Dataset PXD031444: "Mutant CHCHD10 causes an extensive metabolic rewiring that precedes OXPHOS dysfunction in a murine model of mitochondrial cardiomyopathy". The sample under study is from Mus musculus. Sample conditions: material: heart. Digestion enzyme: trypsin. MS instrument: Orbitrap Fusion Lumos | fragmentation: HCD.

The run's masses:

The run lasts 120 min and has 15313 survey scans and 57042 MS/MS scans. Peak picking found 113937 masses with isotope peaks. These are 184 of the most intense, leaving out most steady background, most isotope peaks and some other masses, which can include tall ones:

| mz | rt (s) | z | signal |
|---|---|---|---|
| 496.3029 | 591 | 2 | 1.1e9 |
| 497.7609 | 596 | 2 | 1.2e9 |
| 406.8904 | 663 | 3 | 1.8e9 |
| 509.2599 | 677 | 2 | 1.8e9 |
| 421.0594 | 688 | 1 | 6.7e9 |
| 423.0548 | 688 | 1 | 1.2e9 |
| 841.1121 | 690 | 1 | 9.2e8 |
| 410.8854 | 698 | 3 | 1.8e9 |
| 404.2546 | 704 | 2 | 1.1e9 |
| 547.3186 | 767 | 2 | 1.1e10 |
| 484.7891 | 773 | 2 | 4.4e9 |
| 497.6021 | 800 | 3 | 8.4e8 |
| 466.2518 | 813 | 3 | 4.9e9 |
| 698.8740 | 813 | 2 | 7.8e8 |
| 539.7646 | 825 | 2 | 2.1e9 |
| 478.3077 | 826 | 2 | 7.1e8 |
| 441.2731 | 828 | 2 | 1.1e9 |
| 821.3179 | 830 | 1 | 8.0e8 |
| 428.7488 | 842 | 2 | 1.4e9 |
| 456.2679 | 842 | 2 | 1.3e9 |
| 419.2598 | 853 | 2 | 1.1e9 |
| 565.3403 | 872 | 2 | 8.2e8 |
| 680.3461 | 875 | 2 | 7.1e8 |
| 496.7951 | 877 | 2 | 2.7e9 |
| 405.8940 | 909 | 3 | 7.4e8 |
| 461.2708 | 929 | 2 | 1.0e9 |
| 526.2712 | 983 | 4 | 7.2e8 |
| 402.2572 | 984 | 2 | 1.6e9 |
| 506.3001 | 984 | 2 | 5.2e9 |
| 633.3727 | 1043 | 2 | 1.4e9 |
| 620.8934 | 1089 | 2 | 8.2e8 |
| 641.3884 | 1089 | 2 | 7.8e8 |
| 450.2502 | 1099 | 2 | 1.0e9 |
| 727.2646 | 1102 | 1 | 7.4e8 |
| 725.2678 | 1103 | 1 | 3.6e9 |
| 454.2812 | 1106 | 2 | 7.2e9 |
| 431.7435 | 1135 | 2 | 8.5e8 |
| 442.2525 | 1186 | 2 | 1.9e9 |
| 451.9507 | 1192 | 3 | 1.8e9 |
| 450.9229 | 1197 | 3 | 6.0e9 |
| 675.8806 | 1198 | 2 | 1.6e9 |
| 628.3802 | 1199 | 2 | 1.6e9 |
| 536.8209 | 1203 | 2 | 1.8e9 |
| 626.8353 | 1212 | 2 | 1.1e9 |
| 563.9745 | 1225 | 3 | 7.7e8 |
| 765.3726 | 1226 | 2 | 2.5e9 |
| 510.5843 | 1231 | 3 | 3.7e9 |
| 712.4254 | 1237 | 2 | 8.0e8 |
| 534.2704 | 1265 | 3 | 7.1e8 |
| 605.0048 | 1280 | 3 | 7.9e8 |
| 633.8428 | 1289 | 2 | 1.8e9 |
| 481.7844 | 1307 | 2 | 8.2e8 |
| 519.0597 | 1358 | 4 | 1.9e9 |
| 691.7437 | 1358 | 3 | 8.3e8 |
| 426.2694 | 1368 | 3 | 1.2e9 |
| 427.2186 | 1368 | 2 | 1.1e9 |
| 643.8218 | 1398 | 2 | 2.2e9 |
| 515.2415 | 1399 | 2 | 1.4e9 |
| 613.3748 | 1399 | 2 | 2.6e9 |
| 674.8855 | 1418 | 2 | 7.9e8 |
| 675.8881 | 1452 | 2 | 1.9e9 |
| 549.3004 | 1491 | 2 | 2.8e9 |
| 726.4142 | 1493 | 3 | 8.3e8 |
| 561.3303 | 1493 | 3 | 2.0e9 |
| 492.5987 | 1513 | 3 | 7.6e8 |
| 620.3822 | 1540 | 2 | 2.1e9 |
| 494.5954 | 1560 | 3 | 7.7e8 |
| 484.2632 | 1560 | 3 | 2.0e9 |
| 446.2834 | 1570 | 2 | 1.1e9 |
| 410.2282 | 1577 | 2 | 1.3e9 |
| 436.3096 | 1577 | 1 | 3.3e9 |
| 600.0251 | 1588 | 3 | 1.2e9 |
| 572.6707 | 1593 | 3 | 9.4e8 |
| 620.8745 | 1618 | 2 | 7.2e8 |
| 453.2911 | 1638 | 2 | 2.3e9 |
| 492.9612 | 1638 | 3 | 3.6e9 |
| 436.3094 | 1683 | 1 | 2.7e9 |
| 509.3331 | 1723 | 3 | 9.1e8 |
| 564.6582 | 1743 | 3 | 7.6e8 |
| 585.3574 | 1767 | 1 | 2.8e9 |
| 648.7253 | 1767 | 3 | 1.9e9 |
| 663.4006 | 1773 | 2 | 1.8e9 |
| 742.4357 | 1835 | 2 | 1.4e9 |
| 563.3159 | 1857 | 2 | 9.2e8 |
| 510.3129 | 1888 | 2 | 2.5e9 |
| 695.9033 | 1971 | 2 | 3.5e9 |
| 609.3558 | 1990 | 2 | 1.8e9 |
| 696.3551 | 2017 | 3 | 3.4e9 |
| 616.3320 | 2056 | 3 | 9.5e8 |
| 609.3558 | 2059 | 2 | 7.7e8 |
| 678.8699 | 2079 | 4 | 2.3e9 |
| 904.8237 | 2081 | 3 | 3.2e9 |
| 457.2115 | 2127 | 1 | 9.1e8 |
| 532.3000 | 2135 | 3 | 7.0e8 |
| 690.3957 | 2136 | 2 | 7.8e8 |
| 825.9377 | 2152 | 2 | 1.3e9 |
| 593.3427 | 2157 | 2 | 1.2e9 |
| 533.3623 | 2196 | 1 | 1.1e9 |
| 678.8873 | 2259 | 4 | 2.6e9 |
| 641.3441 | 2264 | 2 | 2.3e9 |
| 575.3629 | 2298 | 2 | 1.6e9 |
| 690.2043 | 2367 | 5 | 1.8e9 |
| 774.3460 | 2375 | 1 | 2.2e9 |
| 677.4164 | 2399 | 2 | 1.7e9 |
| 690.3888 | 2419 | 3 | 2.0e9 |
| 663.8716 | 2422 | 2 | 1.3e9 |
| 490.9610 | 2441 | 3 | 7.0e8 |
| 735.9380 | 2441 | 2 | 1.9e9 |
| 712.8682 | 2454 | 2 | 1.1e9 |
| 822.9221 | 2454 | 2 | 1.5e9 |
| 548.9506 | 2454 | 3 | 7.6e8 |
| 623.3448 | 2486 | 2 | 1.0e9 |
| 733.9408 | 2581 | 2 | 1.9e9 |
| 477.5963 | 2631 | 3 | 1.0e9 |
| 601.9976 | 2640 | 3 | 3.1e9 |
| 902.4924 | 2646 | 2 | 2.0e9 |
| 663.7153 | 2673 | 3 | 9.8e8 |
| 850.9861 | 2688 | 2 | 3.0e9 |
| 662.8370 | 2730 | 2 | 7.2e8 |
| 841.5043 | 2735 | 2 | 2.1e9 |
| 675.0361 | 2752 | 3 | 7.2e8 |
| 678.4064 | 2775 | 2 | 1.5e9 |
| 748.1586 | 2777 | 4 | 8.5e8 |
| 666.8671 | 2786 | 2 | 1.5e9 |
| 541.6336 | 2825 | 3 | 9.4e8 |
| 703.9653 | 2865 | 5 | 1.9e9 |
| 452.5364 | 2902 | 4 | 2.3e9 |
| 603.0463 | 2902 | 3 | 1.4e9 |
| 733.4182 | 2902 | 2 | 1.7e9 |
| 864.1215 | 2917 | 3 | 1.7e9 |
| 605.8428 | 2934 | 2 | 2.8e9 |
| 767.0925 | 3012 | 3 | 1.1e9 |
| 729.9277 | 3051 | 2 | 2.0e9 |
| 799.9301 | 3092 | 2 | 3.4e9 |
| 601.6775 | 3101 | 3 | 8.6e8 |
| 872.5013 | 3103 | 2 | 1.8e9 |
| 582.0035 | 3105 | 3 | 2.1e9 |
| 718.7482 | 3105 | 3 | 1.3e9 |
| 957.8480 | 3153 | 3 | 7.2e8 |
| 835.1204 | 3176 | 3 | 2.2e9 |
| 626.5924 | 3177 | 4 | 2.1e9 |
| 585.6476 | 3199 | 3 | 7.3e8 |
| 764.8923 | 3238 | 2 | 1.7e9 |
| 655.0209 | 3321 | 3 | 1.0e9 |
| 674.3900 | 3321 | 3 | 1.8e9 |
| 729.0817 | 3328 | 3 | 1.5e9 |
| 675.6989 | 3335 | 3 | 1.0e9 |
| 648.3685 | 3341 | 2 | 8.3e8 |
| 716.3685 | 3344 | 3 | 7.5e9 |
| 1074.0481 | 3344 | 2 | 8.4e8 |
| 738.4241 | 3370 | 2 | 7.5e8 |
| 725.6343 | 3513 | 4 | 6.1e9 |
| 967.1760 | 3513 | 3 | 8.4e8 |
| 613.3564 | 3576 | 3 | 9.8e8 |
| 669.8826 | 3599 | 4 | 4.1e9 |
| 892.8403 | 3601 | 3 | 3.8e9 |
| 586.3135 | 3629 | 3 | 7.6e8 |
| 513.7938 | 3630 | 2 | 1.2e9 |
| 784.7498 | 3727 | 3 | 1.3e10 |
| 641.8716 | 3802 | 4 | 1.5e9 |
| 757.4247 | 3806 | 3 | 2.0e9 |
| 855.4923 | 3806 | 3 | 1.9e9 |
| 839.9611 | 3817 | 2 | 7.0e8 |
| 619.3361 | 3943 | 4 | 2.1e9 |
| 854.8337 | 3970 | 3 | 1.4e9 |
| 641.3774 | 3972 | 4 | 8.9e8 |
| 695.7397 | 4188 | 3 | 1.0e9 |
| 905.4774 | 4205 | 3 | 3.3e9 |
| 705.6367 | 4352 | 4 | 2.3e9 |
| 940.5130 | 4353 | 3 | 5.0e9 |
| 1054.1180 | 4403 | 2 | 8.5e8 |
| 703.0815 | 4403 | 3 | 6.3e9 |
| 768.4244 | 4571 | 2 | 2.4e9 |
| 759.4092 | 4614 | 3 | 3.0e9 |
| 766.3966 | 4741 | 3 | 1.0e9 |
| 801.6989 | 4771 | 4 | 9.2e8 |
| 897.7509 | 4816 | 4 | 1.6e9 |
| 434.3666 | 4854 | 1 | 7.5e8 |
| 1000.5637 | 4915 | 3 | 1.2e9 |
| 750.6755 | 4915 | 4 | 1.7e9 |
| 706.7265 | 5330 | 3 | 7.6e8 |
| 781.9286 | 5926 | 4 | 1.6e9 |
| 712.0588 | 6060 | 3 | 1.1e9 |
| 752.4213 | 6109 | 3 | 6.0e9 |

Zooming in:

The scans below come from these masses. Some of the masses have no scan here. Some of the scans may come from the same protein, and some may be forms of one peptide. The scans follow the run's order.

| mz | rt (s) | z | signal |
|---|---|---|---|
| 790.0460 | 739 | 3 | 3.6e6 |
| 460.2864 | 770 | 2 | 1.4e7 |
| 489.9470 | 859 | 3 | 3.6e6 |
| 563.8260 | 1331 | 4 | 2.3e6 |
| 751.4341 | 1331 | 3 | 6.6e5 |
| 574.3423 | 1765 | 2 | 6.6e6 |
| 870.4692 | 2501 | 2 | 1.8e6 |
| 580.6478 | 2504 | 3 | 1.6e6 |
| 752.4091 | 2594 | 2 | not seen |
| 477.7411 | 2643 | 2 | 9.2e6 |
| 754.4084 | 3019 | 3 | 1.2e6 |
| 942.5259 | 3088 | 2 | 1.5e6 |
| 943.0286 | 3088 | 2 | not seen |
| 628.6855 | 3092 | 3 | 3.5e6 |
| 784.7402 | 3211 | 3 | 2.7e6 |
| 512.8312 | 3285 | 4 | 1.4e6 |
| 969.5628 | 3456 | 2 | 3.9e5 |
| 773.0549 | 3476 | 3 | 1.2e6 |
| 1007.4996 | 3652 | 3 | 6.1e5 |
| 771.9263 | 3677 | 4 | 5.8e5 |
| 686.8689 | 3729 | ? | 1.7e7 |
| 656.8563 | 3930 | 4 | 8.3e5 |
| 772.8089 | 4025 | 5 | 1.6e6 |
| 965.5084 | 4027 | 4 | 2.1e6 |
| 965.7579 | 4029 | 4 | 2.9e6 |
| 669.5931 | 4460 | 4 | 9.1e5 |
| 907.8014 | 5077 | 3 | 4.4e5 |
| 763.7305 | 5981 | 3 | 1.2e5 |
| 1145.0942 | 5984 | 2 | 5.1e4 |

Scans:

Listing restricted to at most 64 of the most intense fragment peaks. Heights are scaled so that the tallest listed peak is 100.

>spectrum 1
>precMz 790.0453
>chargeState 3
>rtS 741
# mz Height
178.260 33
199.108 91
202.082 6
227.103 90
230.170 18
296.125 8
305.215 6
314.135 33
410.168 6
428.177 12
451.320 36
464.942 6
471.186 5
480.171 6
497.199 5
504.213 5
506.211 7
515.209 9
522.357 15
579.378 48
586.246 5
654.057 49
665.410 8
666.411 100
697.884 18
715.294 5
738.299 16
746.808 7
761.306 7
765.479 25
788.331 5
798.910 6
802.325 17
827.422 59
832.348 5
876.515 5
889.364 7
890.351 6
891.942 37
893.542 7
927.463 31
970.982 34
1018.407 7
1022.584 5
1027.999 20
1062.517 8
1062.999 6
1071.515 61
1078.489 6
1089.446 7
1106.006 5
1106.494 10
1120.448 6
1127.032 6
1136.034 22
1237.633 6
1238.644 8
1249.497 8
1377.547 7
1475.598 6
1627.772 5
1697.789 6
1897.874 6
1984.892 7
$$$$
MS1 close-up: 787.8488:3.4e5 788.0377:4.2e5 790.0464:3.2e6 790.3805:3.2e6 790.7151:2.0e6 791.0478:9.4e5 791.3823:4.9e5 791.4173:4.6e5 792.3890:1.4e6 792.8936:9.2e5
Ion assignments: [(451.320, "y_1"), (522.357, "y_2"), (579.378, "y_3"), (666.411, "y_4"), (765.479, "y_5"), (893.542, "y_6"), (1022.584, "y_7"), (1238.644, "y_9"), (697.884, "y_10²⁺"), (798.910, "y_12²⁺"), (827.422, "y_13²⁺"), (891.942, "y_14²⁺"), (927.463, "y_15²⁺"), (970.982, "y_16²⁺"), (1027.999, "y_17²⁺"), (1071.515, "y_18²⁺"), (1136.034, "y_19²⁺"), (227.103, "b_2"), (314.135, "b_3"), (428.177, "b_4"), (515.209, "b_5"), (586.246, "b_6"), (715.294, "b_7"), (1475.598, "b_14"), (738.299, "b_14²⁺"), (802.325, "b_15²⁺"), (876.515, "y_6-NH3"), (1062.517, "y_18-H2O²⁺"), (1062.999, "y_18-NH3²⁺"), (1127.032, "y_19-H2O²⁺"), (296.125, "b_3-H2O"), (410.168, "b_4-H2O"), (497.199, "b_5-H2O"), (199.108, "a_2"), (202.082, "internal SN"), (305.215, "whole tag")]
Candidates:
1. PESNSAEGSDRSEEQVSGAK(tmtpro), confident

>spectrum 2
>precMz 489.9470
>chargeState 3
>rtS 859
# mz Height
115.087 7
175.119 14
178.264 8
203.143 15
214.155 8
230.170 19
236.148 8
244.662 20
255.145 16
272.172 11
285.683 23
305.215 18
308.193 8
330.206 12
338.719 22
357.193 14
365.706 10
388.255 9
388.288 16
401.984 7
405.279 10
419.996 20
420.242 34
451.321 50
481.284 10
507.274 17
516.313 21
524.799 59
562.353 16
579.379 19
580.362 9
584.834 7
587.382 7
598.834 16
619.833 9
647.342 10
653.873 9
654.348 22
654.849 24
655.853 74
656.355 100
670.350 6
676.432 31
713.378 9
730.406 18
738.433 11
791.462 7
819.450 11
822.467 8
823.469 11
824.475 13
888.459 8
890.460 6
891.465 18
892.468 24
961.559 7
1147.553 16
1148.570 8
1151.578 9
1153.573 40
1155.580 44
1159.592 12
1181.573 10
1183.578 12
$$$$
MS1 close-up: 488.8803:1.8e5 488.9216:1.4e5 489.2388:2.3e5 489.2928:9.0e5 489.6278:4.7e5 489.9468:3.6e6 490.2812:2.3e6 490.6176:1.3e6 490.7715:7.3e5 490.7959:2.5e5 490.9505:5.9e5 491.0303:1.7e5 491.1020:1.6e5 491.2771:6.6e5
Ion assignments: [(175.119, "y_1"), (272.172, "y_2"), (961.559, "y_5"), (481.284, "y_5²⁺"), (524.799, "y_6²⁺"), (420.242, "b_1"), (507.274, "b_2"), (598.834, "b_5²⁺"), (255.145, "y_2-NH3"), (305.215, "whole tag")]
Candidates:
1. (tmtpro)-DSPC(cam)K(tmtpro)PR, leaning

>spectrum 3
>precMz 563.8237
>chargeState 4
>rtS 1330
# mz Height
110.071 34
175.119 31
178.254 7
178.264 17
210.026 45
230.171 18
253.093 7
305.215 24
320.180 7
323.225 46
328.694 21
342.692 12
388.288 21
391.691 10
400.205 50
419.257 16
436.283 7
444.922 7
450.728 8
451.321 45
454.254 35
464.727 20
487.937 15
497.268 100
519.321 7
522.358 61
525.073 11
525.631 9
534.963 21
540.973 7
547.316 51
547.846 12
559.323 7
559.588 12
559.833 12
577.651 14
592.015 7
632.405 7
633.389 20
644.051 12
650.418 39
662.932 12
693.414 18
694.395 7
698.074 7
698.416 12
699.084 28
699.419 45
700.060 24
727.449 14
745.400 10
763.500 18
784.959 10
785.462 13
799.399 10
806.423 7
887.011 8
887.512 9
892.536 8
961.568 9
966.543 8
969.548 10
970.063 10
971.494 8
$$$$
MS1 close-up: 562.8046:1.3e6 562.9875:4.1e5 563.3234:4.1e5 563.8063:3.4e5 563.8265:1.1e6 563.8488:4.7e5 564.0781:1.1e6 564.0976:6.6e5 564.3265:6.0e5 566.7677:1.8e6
Ion assignments: [(451.321, "y_1"), (522.358, "y_2"), (650.418, "y_3"), (763.500, "y_4"), (892.536, "y_5"), (662.932, "y_6²⁺"), (727.449, "y_7²⁺"), (784.959, "y_8²⁺"), (419.257, "b_1"), (547.316, "b_2"), (342.692, "b_3²⁺"), (799.399, "b_4"), (400.205, "b_4²⁺"), (464.727, "b_5²⁺"), (454.254, "b_6³⁺"), (745.400, "b_7²⁺"), (497.268, "b_7³⁺"), (534.963, "b_8³⁺"), (577.651, "b_9³⁺"), (632.405, "y_3-H2O"), (633.389, "y_3-NH3"), (391.691, "b_4-NH3²⁺"), (519.321, "a_2"), (559.323, "prec-H2O⁴⁺"), (253.093, "internal HD"), (806.423, "internal DEK(tmtpro)E"), (110.071, "immonium H"), (305.215, "whole tag"), (785.462, "y_8²⁺ M+1")]
Candidates:
1. (tmtpro)-NQHDEK(tmtpro)ELQAK(tmtpro), fairly confident

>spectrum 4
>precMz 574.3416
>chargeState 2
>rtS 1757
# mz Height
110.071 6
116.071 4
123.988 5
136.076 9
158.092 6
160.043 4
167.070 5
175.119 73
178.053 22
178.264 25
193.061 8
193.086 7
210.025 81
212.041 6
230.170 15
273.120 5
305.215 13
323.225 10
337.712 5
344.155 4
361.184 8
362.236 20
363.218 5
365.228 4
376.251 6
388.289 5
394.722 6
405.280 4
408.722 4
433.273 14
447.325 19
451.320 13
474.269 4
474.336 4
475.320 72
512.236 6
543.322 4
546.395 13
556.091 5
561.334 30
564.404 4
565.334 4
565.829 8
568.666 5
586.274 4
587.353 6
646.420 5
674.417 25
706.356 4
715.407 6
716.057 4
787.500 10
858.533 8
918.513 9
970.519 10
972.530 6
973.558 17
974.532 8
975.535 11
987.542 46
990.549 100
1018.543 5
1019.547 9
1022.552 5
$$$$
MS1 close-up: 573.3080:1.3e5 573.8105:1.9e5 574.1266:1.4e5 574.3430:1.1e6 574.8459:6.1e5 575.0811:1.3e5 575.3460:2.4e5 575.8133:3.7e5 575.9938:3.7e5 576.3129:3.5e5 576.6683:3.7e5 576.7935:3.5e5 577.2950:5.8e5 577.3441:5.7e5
Ion assignments: [(175.119, "y_1"), (361.184, "y_3"), (474.269, "y_4"), (587.353, "y_5"), (715.407, "y_6"), (433.273, "b_1"), (561.334, "b_2"), (674.417, "b_3"), (787.500, "b_4"), (858.533, "b_5"), (973.558, "b_6"), (158.092, "y_1-NH3"), (273.120, "y_2-NH3"), (344.155, "y_3-NH3"), (543.322, "b_2-H2O"), (405.280, "a_1"), (646.420, "a_3"), (565.334, "prec-H2O²⁺"), (565.829, "prec-NH3²⁺"), (305.215, "whole tag")]
Candidates:
1. (tmtpro)-QQLLADR, confident

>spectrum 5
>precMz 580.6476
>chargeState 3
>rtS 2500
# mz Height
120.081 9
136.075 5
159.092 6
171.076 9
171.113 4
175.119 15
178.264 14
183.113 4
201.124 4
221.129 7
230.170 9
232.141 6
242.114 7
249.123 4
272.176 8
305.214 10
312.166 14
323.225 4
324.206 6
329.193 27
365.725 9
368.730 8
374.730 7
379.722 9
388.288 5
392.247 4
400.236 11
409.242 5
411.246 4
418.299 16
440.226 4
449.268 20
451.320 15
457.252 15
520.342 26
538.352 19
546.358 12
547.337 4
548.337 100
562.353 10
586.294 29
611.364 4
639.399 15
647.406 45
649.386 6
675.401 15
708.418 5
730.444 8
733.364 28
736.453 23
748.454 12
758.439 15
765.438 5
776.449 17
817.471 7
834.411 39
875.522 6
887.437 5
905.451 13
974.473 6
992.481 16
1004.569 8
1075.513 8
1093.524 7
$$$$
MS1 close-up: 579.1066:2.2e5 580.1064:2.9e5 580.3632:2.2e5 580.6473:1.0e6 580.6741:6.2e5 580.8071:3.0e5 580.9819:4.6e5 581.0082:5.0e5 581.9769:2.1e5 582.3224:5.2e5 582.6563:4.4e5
Ion assignments: [(175.119, "y_1"), (232.141, "y_2"), (329.193, "y_3"), (457.252, "y_4"), (586.294, "y_5"), (733.364, "y_6"), (834.411, "y_7"), (905.451, "y_8"), (992.481, "y_9"), (1093.524, "y_10"), (392.247, "b_1"), (449.268, "b_2"), (548.337, "b_3"), (647.406, "b_4"), (748.454, "b_5"), (312.166, "y_3-NH3"), (440.226, "y_4-NH3"), (887.437, "y_8-H2O"), (974.473, "y_9-H2O"), (1075.513, "y_10-H2O"), (730.444, "b_5-H2O"), (817.471, "b_6-H2O"), (520.342, "a_3"), (183.113, "internal VT-H2O"), (201.124, "internal VT"), (221.129, "internal TF-CO"), (249.123, "internal TF"), (120.081, "immonium F"), (305.214, "whole tag")]
Candidates:
1. (tmtpro)-SGVVTSATFEQPGR, confident

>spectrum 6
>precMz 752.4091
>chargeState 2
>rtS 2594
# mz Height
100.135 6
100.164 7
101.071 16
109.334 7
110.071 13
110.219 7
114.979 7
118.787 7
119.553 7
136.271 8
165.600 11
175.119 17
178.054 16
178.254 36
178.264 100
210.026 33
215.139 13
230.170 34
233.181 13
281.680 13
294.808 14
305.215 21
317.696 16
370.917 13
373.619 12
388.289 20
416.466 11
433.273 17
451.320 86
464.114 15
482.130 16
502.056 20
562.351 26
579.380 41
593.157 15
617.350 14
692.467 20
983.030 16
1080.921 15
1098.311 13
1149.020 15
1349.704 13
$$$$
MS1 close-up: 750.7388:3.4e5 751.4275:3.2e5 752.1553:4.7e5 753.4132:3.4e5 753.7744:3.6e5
Ion assignments: no ion series assigned
Candidates: no confident match

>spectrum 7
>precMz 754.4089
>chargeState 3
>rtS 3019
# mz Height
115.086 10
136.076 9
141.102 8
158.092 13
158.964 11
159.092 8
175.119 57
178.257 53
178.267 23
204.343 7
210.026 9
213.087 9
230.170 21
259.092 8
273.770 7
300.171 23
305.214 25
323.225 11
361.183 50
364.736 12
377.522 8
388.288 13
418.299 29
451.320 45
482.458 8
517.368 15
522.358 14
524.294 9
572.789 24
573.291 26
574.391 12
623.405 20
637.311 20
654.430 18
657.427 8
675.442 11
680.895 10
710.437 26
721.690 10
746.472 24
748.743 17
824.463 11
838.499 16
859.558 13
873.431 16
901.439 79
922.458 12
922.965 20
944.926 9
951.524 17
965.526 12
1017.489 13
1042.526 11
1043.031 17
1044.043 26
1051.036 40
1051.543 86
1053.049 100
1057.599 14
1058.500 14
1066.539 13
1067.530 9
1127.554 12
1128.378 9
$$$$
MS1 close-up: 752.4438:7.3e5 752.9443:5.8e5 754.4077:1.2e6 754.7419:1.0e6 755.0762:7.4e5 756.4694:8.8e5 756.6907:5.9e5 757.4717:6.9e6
Ion assignments: [(175.119, "y_1"), (361.183, "y_3"), (901.439, "y_9"), (572.789, "y_11²⁺"), (637.311, "y_12²⁺"), (922.458, "y_18²⁺"), (418.299, "b_1"), (517.368, "b_2"), (574.391, "b_3"), (675.442, "b_4"), (746.472, "b_5"), (859.558, "b_6"), (680.895, "b_10²⁺"), (1044.043, "b_18²⁺"), (158.092, "y_1-NH3"), (1127.554, "y_11-NH3"), (657.427, "b_4-H2O"), (305.214, "whole tag"), (573.291, "y_11²⁺ M+1"), (922.965, "y_18²⁺ M+1")]
Candidates:
1. (tmtpro)-LVGTALEESRPGASVEGER, confident

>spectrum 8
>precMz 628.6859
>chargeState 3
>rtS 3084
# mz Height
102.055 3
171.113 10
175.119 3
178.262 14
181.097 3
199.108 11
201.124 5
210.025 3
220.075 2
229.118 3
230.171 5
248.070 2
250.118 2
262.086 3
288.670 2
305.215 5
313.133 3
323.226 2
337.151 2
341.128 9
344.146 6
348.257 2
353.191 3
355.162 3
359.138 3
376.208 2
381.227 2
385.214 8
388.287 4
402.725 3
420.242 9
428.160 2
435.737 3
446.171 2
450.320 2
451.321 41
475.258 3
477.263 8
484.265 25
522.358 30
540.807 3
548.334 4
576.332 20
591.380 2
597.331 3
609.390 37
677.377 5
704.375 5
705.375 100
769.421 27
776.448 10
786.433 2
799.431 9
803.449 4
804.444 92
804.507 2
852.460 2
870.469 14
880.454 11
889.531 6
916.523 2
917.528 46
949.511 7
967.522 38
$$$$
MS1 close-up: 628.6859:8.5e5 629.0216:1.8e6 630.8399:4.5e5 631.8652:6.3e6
Ion assignments: [(451.321, "y_1"), (522.358, "y_2"), (609.390, "y_3"), (769.421, "y_4"), (385.214, "y_4²⁺"), (870.469, "y_5"), (435.737, "y_5²⁺"), (967.522, "y_6"), (484.265, "y_6²⁺"), (540.807, "y_7²⁺"), (420.242, "b_1"), (477.263, "b_2"), (576.332, "b_3"), (705.375, "b_4"), (804.444, "b_5"), (917.528, "b_6"), (591.380, "y_3-H2O"), (376.208, "y_4-H2O²⁺"), (852.460, "y_5-H2O"), (949.511, "y_6-H2O"), (475.258, "y_6-H2O²⁺"), (786.433, "b_5-H2O"), (548.334, "a_3"), (677.377, "a_4"), (776.448, "a_5"), (889.531, "a_6"), (171.113, "internal PT-CO"), (181.097, "internal PT-H2O"), (199.108, "internal PT"), (201.124, "internal VE-CO"), (220.075, "internal C(cam)S-CO"), (229.118, "internal VE"), (248.070, "internal C(cam)S"), (262.086, "internal TC(cam)"), (341.128, "internal PTC(cam)-H2O"), (359.138, "internal PTC(cam)"), (446.171, "internal PTC(cam)S"), (102.055, "immonium E"), (305.215, "whole tag")]
Candidates:
1. (tmtpro)-DGVEVLPTC(cam)SAK(tmtpro), confident

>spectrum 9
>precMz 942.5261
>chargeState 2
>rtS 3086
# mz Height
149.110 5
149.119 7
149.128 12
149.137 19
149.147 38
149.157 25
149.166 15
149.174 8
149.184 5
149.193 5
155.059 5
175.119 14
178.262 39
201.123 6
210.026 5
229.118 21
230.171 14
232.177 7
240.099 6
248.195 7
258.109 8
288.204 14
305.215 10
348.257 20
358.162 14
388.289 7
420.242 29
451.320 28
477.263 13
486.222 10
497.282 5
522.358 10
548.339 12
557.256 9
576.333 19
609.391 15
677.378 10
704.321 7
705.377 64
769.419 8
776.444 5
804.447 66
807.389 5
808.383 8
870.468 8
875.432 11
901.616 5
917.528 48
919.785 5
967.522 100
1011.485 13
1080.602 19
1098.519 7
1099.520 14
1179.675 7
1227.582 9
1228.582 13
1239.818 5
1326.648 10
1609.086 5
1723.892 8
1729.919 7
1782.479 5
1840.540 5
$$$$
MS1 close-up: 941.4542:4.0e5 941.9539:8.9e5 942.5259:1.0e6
Same neutral mass as scan 8, in a different charge state and at about the same time. Recurring here: scan 8's b_5, b_6, y_1, y_2, y_3, y_4, y_5 and y_6.
Ion assignments: [(451.320, "y_1"), (522.358, "y_2"), (609.391, "y_3"), (769.419, "y_4"), (870.468, "y_5"), (967.522, "y_6"), (1080.602, "y_7"), (1179.675, "y_8"), (420.242, "b_1"), (477.263, "b_2"), (576.333, "b_3"), (705.377, "b_4"), (804.447, "b_5"), (917.528, "b_6"), (548.339, "a_3"), (677.378, "a_4"), (776.444, "a_5"), (201.123, "internal VE-CO"), (229.118, "internal VE"), (305.215, "whole tag")]
Candidates:
1. (tmtpro)-DGVEVLPTC(cam)SAK(tmtpro), confident

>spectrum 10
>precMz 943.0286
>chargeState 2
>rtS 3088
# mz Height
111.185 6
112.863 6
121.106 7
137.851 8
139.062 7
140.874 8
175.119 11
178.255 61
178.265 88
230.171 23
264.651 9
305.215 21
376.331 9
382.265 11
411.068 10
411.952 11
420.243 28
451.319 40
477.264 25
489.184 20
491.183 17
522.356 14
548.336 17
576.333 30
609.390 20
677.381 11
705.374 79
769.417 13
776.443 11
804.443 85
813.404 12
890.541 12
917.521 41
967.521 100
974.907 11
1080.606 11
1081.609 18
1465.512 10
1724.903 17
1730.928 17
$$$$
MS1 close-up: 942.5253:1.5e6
Ion assignments: [(451.319, "y_1"), (522.356, "y_2"), (609.390, "y_3"), (769.417, "y_4"), (967.521, "y_6"), (1080.606, "y_7"), (420.243, "b_1"), (477.264, "b_2"), (576.333, "b_3"), (705.374, "b_4"), (804.443, "b_5"), (917.521, "b_6"), (548.336, "a_3"), (677.381, "a_4"), (776.443, "a_5"), (305.215, "whole tag"), (1081.609, "y_7 M+1")]
Candidates:
1. (tmtpro)-DGVEVLPTC(cam)SAK(tmtpro) isolated at M+1, confident

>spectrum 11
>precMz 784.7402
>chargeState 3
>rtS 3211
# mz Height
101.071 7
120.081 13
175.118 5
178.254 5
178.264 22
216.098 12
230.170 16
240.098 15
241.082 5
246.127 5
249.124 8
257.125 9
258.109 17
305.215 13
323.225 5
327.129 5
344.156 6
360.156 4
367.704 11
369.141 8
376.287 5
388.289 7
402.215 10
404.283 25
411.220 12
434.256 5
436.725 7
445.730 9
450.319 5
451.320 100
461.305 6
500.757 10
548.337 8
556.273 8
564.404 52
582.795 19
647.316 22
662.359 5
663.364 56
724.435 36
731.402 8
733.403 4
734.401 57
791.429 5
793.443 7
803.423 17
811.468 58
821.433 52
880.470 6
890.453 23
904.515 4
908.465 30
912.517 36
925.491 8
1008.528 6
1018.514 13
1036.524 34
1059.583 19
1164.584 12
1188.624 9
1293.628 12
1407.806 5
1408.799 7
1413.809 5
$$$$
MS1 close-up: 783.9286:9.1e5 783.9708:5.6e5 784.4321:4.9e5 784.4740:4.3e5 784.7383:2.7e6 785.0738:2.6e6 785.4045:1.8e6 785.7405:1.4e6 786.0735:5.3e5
Ion assignments: [(451.320, "y_1"), (564.404, "y_2"), (724.435, "y_3"), (811.468, "y_4"), (912.517, "y_5"), (1059.583, "y_6"), (1188.624, "y_7"), (404.283, "b_1"), (461.305, "b_2"), (548.337, "b_3"), (663.364, "b_4"), (734.401, "b_5"), (821.433, "b_6"), (908.465, "b_7"), (1036.524, "b_8"), (1164.584, "b_9"), (1293.628, "b_10"), (803.423, "b_6-H2O"), (890.453, "b_7-H2O"), (1018.514, "b_8-H2O"), (376.287, "a_1"), (793.443, "a_6"), (880.470, "a_7"), (1008.528, "a_8"), (216.098, "internal SQ"), (240.098, "internal QE-H2O"), (249.124, "internal FT"), (257.125, "internal QQ"), (258.109, "internal QE"), (344.156, "internal SQQ"), (101.071, "immonium Q"), (120.081, "immonium F"), (305.215, "whole tag")]
Candidates:
1. (tmtpro)-VGSDASSQQEFTSC(cam)LK(tmtpro), confident

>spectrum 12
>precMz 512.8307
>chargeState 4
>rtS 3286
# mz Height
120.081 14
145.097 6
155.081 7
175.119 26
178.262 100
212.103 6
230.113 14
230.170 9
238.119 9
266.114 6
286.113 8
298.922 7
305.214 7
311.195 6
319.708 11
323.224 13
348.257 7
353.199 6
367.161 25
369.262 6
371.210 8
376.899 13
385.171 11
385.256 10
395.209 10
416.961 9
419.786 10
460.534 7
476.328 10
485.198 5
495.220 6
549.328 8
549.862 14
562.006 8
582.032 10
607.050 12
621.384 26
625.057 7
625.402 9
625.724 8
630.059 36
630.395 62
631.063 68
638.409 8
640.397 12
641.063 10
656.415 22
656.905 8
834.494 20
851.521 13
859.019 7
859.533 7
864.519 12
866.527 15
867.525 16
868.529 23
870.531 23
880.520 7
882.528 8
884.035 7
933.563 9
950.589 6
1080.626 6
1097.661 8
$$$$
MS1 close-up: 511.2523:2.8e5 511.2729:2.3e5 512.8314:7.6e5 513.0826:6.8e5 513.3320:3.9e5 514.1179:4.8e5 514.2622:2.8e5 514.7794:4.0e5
Ion assignments: [(175.119, "y_1"), (385.256, "y_3"), (638.409, "y_5"), (319.708, "y_5²⁺"), (851.521, "y_8"), (950.589, "y_9"), (1097.661, "y_10"), (549.328, "y_10²⁺"), (369.262, "b_1²⁺"), (419.786, "b_2²⁺"), (476.328, "b_3²⁺"), (549.862, "b_4²⁺"), (656.415, "b_7²⁺"), (625.402, "b_12³⁺"), (621.384, "y_5-NH3"), (311.195, "y_5-NH3²⁺"), (834.494, "y_8-NH3"), (933.563, "y_9-NH3"), (1080.626, "y_10-NH3"), (120.081, "immonium F"), (305.214, "whole tag")]
Candidates:
1. (tmtpro)-K(tmtpro)TIFVGGVPRPLR, confident

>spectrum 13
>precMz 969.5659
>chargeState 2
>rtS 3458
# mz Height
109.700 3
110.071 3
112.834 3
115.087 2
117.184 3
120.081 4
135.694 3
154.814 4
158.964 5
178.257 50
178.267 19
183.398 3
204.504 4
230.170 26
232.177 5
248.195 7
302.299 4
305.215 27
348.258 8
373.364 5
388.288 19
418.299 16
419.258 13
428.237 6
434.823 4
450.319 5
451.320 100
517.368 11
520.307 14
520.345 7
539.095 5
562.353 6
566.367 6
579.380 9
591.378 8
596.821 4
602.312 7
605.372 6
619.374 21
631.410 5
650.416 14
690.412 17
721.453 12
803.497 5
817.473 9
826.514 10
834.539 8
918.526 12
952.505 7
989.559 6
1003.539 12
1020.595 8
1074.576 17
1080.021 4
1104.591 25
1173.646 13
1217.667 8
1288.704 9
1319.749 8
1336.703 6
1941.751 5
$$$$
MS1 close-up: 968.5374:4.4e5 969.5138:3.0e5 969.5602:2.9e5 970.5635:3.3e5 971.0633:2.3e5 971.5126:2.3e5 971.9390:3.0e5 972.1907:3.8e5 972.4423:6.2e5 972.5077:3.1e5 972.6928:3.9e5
Ion assignments: [(451.320, "y_1"), (579.380, "y_2"), (650.416, "y_3"), (721.453, "y_4"), (834.539, "y_5"), (1020.595, "y_7"), (1319.749, "y_10"), (419.258, "b_1"), (520.307, "b_2"), (619.374, "b_3"), (690.412, "b_4"), (803.497, "b_5"), (918.526, "b_6"), (989.559, "b_7"), (1104.591, "b_8"), (1217.667, "b_9"), (1288.704, "b_10"), (562.353, "y_2-NH3"), (591.378, "a_3"), (305.215, "whole tag")]
Candidates:
1. (tmtpro)-NTVALDADIAAQK(tmtpro), confident

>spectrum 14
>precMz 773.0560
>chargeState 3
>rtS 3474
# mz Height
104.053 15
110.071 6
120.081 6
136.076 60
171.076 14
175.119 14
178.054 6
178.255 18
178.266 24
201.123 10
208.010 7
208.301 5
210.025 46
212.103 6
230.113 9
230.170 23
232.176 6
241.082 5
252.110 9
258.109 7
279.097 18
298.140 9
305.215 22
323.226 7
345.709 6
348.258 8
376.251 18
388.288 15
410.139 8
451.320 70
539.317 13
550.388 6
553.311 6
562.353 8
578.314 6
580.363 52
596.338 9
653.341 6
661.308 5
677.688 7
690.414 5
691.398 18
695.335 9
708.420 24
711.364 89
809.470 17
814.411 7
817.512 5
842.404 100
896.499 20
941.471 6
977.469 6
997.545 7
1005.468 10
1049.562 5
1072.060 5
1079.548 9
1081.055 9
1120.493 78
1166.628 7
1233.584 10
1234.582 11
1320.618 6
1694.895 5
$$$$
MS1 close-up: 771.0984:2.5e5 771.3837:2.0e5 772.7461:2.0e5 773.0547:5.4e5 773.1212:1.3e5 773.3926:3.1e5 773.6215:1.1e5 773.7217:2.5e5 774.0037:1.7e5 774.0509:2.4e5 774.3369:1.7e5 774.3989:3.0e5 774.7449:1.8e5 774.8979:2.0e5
Ion assignments: [(451.320, "y_1"), (580.363, "y_2"), (708.420, "y_3"), (809.470, "y_4"), (896.499, "y_5"), (997.545, "y_6"), (376.251, "b_1"), (539.317, "b_2"), (596.338, "b_3"), (711.364, "b_4"), (842.404, "b_5"), (1005.468, "b_6"), (1120.493, "b_7"), (1233.584, "b_8"), (1320.618, "b_9"), (562.353, "y_2-H2O"), (690.414, "y_3-H2O"), (691.398, "y_3-NH3"), (345.709, "y_3-H2O²⁺"), (348.258, "a_1"), (814.411, "a_5"), (977.469, "a_6"), (201.123, "internal LS"), (212.103, "internal TQ-H2O"), (230.113, "internal TQ"), (258.109, "internal QE"), (279.097, "internal YD"), (410.139, "internal DMY"), (104.053, "immonium M"), (136.076, "immonium Y"), (305.215, "whole tag"), (1234.582, "b_8 M+1")]
Candidates:
1. (tmtpro)-AYGDMYDLSTSTQEK(tmtpro), confident

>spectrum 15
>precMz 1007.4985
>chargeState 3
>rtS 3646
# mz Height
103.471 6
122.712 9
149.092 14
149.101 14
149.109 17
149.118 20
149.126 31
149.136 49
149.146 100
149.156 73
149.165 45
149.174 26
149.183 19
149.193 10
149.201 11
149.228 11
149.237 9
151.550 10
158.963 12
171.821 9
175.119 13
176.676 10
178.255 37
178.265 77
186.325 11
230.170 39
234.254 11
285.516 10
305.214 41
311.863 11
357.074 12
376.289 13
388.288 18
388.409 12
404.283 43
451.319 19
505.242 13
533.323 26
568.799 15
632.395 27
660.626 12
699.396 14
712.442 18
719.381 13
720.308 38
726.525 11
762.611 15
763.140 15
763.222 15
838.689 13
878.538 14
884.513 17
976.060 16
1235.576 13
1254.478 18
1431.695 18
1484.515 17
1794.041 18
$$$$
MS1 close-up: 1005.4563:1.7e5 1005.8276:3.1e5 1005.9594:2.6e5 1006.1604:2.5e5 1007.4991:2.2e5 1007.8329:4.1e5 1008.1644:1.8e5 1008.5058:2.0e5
Ion assignments: [(175.119, "y_1"), (720.308, "y_6"), (1254.478, "y_10"), (1484.515, "y_12"), (404.283, "b_1"), (533.323, "b_2"), (632.395, "b_3"), (712.442, "b_7²⁺"), (1235.576, "y_18-H2O²⁺"), (376.289, "a_1"), (305.214, "whole tag")]
Candidates:
1. (tmtpro)-VEVK(tmtpro)PYVLDDQMC(cam)DEC(cam)QGAR, fairly confident

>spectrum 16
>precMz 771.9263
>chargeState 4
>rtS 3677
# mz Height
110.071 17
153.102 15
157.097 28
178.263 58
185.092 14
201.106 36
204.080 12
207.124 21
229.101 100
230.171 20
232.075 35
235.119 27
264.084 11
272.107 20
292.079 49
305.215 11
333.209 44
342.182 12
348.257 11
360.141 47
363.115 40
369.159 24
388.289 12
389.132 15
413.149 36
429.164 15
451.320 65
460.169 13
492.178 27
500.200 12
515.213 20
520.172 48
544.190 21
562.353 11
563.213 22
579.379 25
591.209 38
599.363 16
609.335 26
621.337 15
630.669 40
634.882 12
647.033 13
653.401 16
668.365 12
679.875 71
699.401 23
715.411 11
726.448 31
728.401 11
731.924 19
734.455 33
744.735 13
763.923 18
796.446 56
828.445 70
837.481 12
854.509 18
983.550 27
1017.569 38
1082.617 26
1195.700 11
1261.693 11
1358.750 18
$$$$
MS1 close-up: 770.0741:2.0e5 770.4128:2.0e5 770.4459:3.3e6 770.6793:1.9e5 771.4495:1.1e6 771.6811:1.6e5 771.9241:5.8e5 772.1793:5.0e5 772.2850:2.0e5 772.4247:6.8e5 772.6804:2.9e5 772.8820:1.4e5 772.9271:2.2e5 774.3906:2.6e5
Ion assignments: [(451.320, "y_1"), (579.379, "y_2"), (726.448, "y_3"), (854.509, "y_4"), (983.550, "y_5"), (1082.617, "y_6"), (1195.700, "y_7"), (715.411, "y_9²⁺"), (599.363, "b_5²⁺"), (634.882, "b_6²⁺"), (699.401, "b_7²⁺"), (763.923, "b_8²⁺"), (828.445, "b_9²⁺"), (630.669, "b_11³⁺"), (668.365, "b_12³⁺"), (562.353, "y_2-NH3"), (837.481, "y_4-NH3"), (348.257, "a_1"), (110.071, "immonium H"), (305.215, "whole tag")]
Candidates:
1. (tmtpro)-AM(ox)K(tmtpro)ELAEEEPHLVEQFQK(tmtpro), confident

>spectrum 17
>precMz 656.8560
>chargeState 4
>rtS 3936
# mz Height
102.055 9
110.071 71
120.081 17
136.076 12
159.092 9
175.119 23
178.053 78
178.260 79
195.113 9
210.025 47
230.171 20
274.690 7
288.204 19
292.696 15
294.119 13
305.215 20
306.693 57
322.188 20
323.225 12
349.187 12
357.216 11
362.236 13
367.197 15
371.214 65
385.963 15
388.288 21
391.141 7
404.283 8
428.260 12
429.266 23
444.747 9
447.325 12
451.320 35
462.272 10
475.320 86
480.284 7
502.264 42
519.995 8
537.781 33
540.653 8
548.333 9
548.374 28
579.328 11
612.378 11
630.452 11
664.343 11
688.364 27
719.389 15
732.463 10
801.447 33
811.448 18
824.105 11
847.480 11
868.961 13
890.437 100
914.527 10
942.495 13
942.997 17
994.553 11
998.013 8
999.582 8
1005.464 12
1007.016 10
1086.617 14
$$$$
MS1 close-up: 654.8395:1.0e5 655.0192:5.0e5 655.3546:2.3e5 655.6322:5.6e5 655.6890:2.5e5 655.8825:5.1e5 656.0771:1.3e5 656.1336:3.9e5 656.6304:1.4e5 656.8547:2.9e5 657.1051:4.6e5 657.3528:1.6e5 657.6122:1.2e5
Ion assignments: [(175.119, "y_1"), (322.188, "y_2"), (664.343, "y_5"), (890.437, "y_7"), (1005.464, "y_8"), (719.389, "y_9²⁺"), (811.448, "y_11²⁺"), (868.961, "y_12²⁺"), (942.495, "y_13²⁺"), (1007.016, "y_14²⁺"), (362.236, "b_1"), (475.320, "b_2"), (612.378, "b_3"), (306.693, "b_3²⁺"), (371.214, "b_4²⁺"), (444.747, "b_5²⁺"), (502.264, "b_6²⁺"), (537.781, "b_7²⁺"), (540.653, "b_9³⁺"), (998.013, "y_14-H2O²⁺"), (447.325, "a_2"), (548.333, "internal K(tmtpro)D"), (732.463, "internal DALK(tmtpro)"), (102.055, "immonium E"), (110.071, "immonium H"), (120.081, "immonium F"), (305.215, "whole tag"), (942.997, "y_13²⁺ M+1")]
Candidates:
1. (tmtpro)-GLHEFDALK(tmtpro)DPEVNEFR, confident

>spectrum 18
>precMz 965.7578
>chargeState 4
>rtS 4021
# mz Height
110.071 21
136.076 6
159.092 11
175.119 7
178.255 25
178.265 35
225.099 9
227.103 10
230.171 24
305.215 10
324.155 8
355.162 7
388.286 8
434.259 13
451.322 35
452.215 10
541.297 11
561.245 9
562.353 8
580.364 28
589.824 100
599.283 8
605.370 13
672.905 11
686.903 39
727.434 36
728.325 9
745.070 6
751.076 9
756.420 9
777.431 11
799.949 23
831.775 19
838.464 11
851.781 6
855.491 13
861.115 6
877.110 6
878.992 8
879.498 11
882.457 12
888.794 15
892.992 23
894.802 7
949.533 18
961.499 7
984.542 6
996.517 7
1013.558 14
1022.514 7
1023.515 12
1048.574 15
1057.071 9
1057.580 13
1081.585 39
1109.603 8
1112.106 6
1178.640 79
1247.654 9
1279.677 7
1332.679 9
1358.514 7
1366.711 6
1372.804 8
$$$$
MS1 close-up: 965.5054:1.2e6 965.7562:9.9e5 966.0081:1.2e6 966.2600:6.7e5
Ion assignments: [(451.322, "y_1"), (580.364, "y_2"), (727.434, "y_3"), (855.491, "y_4"), (984.542, "y_5"), (1081.585, "y_6"), (541.297, "y_6²⁺"), (1178.640, "y_7"), (589.824, "y_7²⁺"), (1279.677, "y_8"), (1366.711, "y_9"), (434.259, "b_1"), (777.431, "b_4"), (605.370, "b_5²⁺"), (1372.804, "b_6"), (686.903, "b_6²⁺"), (799.949, "b_8²⁺"), (892.992, "b_9²⁺"), (949.533, "b_10²⁺"), (1013.558, "b_11²⁺"), (1057.071, "b_12²⁺"), (831.775, "b_15³⁺"), (562.353, "y_2-H2O"), (838.464, "y_4-NH3"), (1048.574, "b_12-NH3²⁺"), (1332.679, "b_17-NH3²⁺"), (225.099, "internal SH"), (227.103, "internal PE"), (324.155, "internal PPE"), (355.162, "internal PEQ"), (452.215, "internal PPEQ"), (599.283, "internal PPEQF"), (728.325, "internal PPEQFE"), (110.071, "immonium H"), (136.076, "immonium Y"), (159.092, "immonium W"), (305.215, "whole tag"), (1057.580, "b_12²⁺ M+1")]
Candidates:
1. (tmtpro)-EITEK(tmtpro)YPEWLQSHQDSTPPEQFEK(tmtpro) isolated at M+1, fairly confident

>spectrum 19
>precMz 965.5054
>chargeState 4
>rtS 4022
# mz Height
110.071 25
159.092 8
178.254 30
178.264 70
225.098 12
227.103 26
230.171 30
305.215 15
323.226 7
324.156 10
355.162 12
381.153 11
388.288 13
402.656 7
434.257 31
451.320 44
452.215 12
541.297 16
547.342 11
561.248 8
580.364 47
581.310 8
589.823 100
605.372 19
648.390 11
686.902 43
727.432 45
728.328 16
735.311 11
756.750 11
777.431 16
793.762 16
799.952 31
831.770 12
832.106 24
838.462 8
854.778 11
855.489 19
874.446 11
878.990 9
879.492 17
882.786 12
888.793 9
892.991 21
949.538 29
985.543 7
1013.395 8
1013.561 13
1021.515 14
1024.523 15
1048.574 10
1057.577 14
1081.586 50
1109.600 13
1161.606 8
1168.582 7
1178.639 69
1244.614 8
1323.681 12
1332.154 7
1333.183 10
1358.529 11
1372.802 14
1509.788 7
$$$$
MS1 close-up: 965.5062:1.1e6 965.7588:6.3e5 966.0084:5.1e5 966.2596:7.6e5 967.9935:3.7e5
Ion assignments: [(451.320, "y_1"), (580.364, "y_2"), (727.432, "y_3"), (855.489, "y_4"), (1081.586, "y_6"), (541.297, "y_6²⁺"), (1178.639, "y_7"), (589.823, "y_7²⁺"), (434.257, "b_1"), (547.342, "b_2"), (648.390, "b_3"), (777.431, "b_4"), (605.372, "b_5²⁺"), (1372.802, "b_6"), (686.902, "b_6²⁺"), (799.952, "b_8²⁺"), (892.991, "b_9²⁺"), (949.538, "b_10²⁺"), (1013.561, "b_11²⁺"), (831.770, "b_15³⁺"), (838.462, "y_4-NH3"), (1161.606, "y_7-NH3"), (581.310, "y_7-NH3²⁺"), (1048.574, "b_12-NH3²⁺"), (225.098, "internal SH"), (227.103, "internal PE"), (324.156, "internal PPE"), (355.162, "internal PEQ"), (381.153, "internal HQD"), (452.215, "internal PPEQ"), (728.328, "internal PPEQFE"), (110.071, "immonium H"), (159.092, "immonium W"), (305.215, "whole tag"), (832.106, "b_15³⁺ M+1")]
Candidates:
1. (tmtpro)-EITEK(tmtpro)YPEWLQSHQDSTPPEQFEK(tmtpro), confident

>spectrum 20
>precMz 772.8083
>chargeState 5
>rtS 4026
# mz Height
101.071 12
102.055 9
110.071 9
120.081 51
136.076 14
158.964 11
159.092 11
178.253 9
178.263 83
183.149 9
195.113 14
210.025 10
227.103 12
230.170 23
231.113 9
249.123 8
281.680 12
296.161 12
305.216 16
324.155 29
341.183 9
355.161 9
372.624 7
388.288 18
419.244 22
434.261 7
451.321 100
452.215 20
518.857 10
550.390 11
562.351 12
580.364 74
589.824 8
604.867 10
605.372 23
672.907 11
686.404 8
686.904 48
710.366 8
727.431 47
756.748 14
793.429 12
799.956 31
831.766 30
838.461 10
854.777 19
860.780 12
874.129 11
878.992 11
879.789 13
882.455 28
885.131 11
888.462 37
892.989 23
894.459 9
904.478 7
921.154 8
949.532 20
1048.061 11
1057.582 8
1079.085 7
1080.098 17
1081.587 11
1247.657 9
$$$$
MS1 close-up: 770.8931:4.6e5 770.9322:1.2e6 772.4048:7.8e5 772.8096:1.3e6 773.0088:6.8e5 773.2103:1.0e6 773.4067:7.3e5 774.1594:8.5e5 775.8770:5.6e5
Ion assignments: [(451.321, "y_1"), (580.364, "y_2"), (727.431, "y_3"), (1081.587, "y_6"), (589.824, "y_7²⁺"), (434.261, "b_1"), (605.372, "b_5²⁺"), (686.904, "b_6²⁺"), (799.956, "b_8²⁺"), (892.989, "b_9²⁺"), (949.532, "b_10²⁺"), (793.429, "b_14³⁺"), (831.766, "b_15³⁺"), (860.780, "b_16³⁺"), (894.459, "b_17³⁺"), (562.351, "y_2-H2O"), (281.680, "y_2-H2O²⁺"), (838.461, "y_4-NH3"), (419.244, "y_4-H2O²⁺"), (195.113, "internal PP"), (227.103, "internal PE"), (296.161, "internal TPP"), (324.155, "internal PPE"), (355.161, "internal PEQ"), (452.215, "internal PPEQ"), (101.071, "immonium Q"), (102.055, "immonium E"), (110.071, "immonium H"), (120.081, "immonium F"), (136.076, "immonium Y"), (159.092, "immonium W"), (305.216, "whole tag")]
Candidates:
1. (tmtpro)-EITEK(tmtpro)YPEWLQSHQDSTPPEQFEK(tmtpro) isolated at M+1, fairly confident

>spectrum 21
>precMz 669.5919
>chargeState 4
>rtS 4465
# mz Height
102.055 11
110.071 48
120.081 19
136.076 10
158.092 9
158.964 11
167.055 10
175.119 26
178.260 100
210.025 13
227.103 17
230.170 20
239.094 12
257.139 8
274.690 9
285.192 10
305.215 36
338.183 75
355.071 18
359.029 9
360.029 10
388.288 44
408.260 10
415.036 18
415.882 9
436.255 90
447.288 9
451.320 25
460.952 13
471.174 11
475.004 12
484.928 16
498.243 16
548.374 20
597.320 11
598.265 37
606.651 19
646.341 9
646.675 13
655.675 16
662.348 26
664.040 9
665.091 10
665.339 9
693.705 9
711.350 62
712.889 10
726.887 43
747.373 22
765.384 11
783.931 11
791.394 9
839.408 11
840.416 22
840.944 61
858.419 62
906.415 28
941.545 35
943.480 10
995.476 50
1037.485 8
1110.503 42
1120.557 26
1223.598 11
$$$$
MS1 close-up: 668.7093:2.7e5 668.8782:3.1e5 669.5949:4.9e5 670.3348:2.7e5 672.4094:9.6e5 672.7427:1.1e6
Ion assignments: [(175.119, "y_1"), (338.183, "y_2"), (598.265, "y_4"), (711.350, "y_5"), (858.419, "y_6"), (995.476, "y_7"), (498.243, "y_7²⁺"), (1110.503, "y_8"), (1223.598, "y_9"), (1120.557, "y_15²⁺"), (747.373, "y_15³⁺"), (436.255, "b_1"), (662.348, "b_3"), (791.394, "b_4"), (906.415, "b_5"), (726.887, "b_7²⁺"), (840.944, "b_9²⁺"), (606.651, "b_10³⁺"), (655.675, "b_11³⁺"), (158.092, "y_1-NH3"), (840.416, "y_6-H2O"), (408.260, "a_1"), (665.091, "prec-H2O⁴⁺"), (665.339, "prec-NH3⁴⁺"), (227.103, "internal PE"), (471.174, "internal PEED"), (102.055, "immonium E"), (110.071, "immonium H"), (120.081, "immonium F"), (136.076, "immonium Y"), (305.215, "whole tag")]
Candidates:
1. (tmtpro)-MPEEDNK(tmtpro)IDHFIMEYR, confident

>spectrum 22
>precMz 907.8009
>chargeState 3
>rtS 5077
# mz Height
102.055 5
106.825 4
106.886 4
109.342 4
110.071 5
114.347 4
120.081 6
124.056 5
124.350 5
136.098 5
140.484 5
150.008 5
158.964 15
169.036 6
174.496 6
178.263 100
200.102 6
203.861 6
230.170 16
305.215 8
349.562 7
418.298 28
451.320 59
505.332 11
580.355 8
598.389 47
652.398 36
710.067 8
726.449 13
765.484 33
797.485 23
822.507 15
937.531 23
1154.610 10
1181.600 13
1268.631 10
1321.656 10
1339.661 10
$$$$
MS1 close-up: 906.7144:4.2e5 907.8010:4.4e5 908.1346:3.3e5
Ion assignments: [(451.320, "y_1"), (598.389, "y_2"), (726.449, "y_3"), (797.485, "y_4"), (1154.610, "y_8"), (418.298, "b_1"), (505.332, "b_2"), (652.398, "b_3"), (765.484, "b_4"), (822.507, "b_5"), (937.531, "b_6"), (1181.600, "b_8"), (1268.631, "b_9"), (1339.661, "b_10"), (1321.656, "b_10-H2O"), (200.102, "internal AQ"), (102.055, "immonium E"), (120.081, "immonium F"), (305.215, "whole tag")]
Candidates:
1. (tmtpro)-ISFLGDEDSALDNGGEAQFK(tmtpro), confident

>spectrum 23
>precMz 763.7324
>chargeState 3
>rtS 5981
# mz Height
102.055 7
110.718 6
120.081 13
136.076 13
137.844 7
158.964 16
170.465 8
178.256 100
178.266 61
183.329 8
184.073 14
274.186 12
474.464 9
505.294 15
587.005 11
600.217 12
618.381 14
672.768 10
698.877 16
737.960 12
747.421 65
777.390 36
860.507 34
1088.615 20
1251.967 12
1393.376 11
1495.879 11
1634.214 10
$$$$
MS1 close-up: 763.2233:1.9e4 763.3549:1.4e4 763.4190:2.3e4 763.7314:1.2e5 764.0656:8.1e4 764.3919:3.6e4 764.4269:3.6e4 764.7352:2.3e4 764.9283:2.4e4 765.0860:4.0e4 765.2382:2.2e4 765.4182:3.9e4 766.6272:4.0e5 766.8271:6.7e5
Ion assignments: [(274.186, "y_2"), (777.390, "y_6"), (505.294, "b_2"), (618.381, "b_3"), (747.421, "b_4"), (860.507, "b_5"), (1088.615, "b_7"), (102.055, "immonium E"), (120.081, "immonium F"), (136.076, "immonium Y")]
Candidates:
1. (tmtpro)-EALELLDFNYPDQYVR, fairly confident

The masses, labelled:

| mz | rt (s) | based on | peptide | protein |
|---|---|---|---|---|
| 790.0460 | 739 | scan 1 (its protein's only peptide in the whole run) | PESNSAEGSDRSEEQVSGAK(tmtpro) | Hacl1 (rests on one peptide) |
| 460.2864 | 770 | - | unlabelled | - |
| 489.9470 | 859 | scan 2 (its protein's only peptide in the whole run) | (tmtpro)-DSPC(cam)K(tmtpro)PR (uncertain) | Ctsc, if the peptide is right (rests on one peptide) |
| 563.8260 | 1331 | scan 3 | (tmtpro)-NQHDEK(tmtpro)ELQAK(tmtpro) | Map2 |
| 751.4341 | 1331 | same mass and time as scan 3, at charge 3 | (tmtpro)-NQHDEK(tmtpro)ELQAK(tmtpro) | Map2 |
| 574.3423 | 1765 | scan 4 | (tmtpro)-QQLLADR | Smarcc2 |
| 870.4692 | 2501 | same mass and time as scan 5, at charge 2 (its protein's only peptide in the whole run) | (tmtpro)-SGVVTSATFEQPGR | Pgs1 (rests on one peptide) |
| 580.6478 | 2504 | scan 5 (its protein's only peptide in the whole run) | (tmtpro)-SGVVTSATFEQPGR | Pgs1 (rests on one peptide) |
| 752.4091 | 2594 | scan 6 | unlabelled | - |
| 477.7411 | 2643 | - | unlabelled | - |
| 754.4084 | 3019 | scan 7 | (tmtpro)-LVGTALEESRPGASVEGER | Tacc2 |
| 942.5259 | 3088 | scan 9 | (tmtpro)-DGVEVLPTC(cam)SAK(tmtpro) | Tacc2 |
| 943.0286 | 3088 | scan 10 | (tmtpro)-DGVEVLPTC(cam)SAK(tmtpro) isolated at M+1 | Tacc2 |
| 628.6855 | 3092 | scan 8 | (tmtpro)-DGVEVLPTC(cam)SAK(tmtpro) | Tacc2 |
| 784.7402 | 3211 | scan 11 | (tmtpro)-VGSDASSQQEFTSC(cam)LK(tmtpro) | Pex19 |
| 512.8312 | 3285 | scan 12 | (tmtpro)-K(tmtpro)TIFVGGVPRPLR | Cpeb2 (or a close relative) |
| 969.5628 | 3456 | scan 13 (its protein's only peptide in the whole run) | (tmtpro)-NTVALDADIAAQK(tmtpro) | Vldlr (rests on one peptide) |
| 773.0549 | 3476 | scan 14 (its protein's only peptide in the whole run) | (tmtpro)-AYGDMYDLSTSTQEK(tmtpro) | Rmdn2 (rests on one peptide) |
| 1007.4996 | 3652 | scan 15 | (tmtpro)-VEVK(tmtpro)PYVLDDQMC(cam)DEC(cam)QGAR | Cpeb2 |
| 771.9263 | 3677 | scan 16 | (tmtpro)-AM(ox)K(tmtpro)ELAEEEPHLVEQFQK(tmtpro) | Pex19 |
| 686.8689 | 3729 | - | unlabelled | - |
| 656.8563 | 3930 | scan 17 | (tmtpro)-GLHEFDALK(tmtpro)DPEVNEFR | Pik3cb |
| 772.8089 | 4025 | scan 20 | (tmtpro)-EITEK(tmtpro)YPEWLQSHQDSTPPEQFEK(tmtpro) isolated at M+1 | Pex19 |
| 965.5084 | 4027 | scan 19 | (tmtpro)-EITEK(tmtpro)YPEWLQSHQDSTPPEQFEK(tmtpro) | Pex19 |
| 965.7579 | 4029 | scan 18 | (tmtpro)-EITEK(tmtpro)YPEWLQSHQDSTPPEQFEK(tmtpro) isolated at M+1 | Pex19 |
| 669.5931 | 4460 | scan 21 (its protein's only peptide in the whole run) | (tmtpro)-MPEEDNK(tmtpro)IDHFIMEYR | Fsd1l (rests on one peptide) |
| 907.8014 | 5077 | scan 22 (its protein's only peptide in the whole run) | (tmtpro)-ISFLGDEDSALDNGGEAQFK(tmtpro) | Mtmr12 (rests on one peptide) |
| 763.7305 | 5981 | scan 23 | (tmtpro)-EALELLDFNYPDQYVR | Pik3cb |
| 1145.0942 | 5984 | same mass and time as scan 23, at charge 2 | (tmtpro)-EALELLDFNYPDQYVR | Pik3cb |

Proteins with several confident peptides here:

- Scans 7, 8, 9 and 10: 2 peptides of Transforming, acidic coiled-coil containing protein 2 (Tacc2, E9Q8T1). These scans cover residues 272-283 and 1443-1461 of its 2879 residues.
- Scans 11, 16, 18, 19 and 20: 3 peptides of Peroxisomal biogenesis factor 19 (Pex19, Q8VCI5). These scans cover residues 90-107, 115-130 and 194-217 of its 299 residues.
- Scans 12 and 15: 2 peptides of Cytoplasmic polyadenylation element-binding protein 2 (Cpeb2, Q812E0). These scans cover residues 372-384 and 447-466 of its 521 residues. 1 of the peptides could also come from a close relative.
- Scans 17 and 23: 2 peptides of Phosphatidylinositol 4,5-bisphosphate 3-kinase catalytic subunit beta isoform (Pik3cb, Q8BTI9). These scans cover residues 127-143 and 599-614 of its 1064 residues.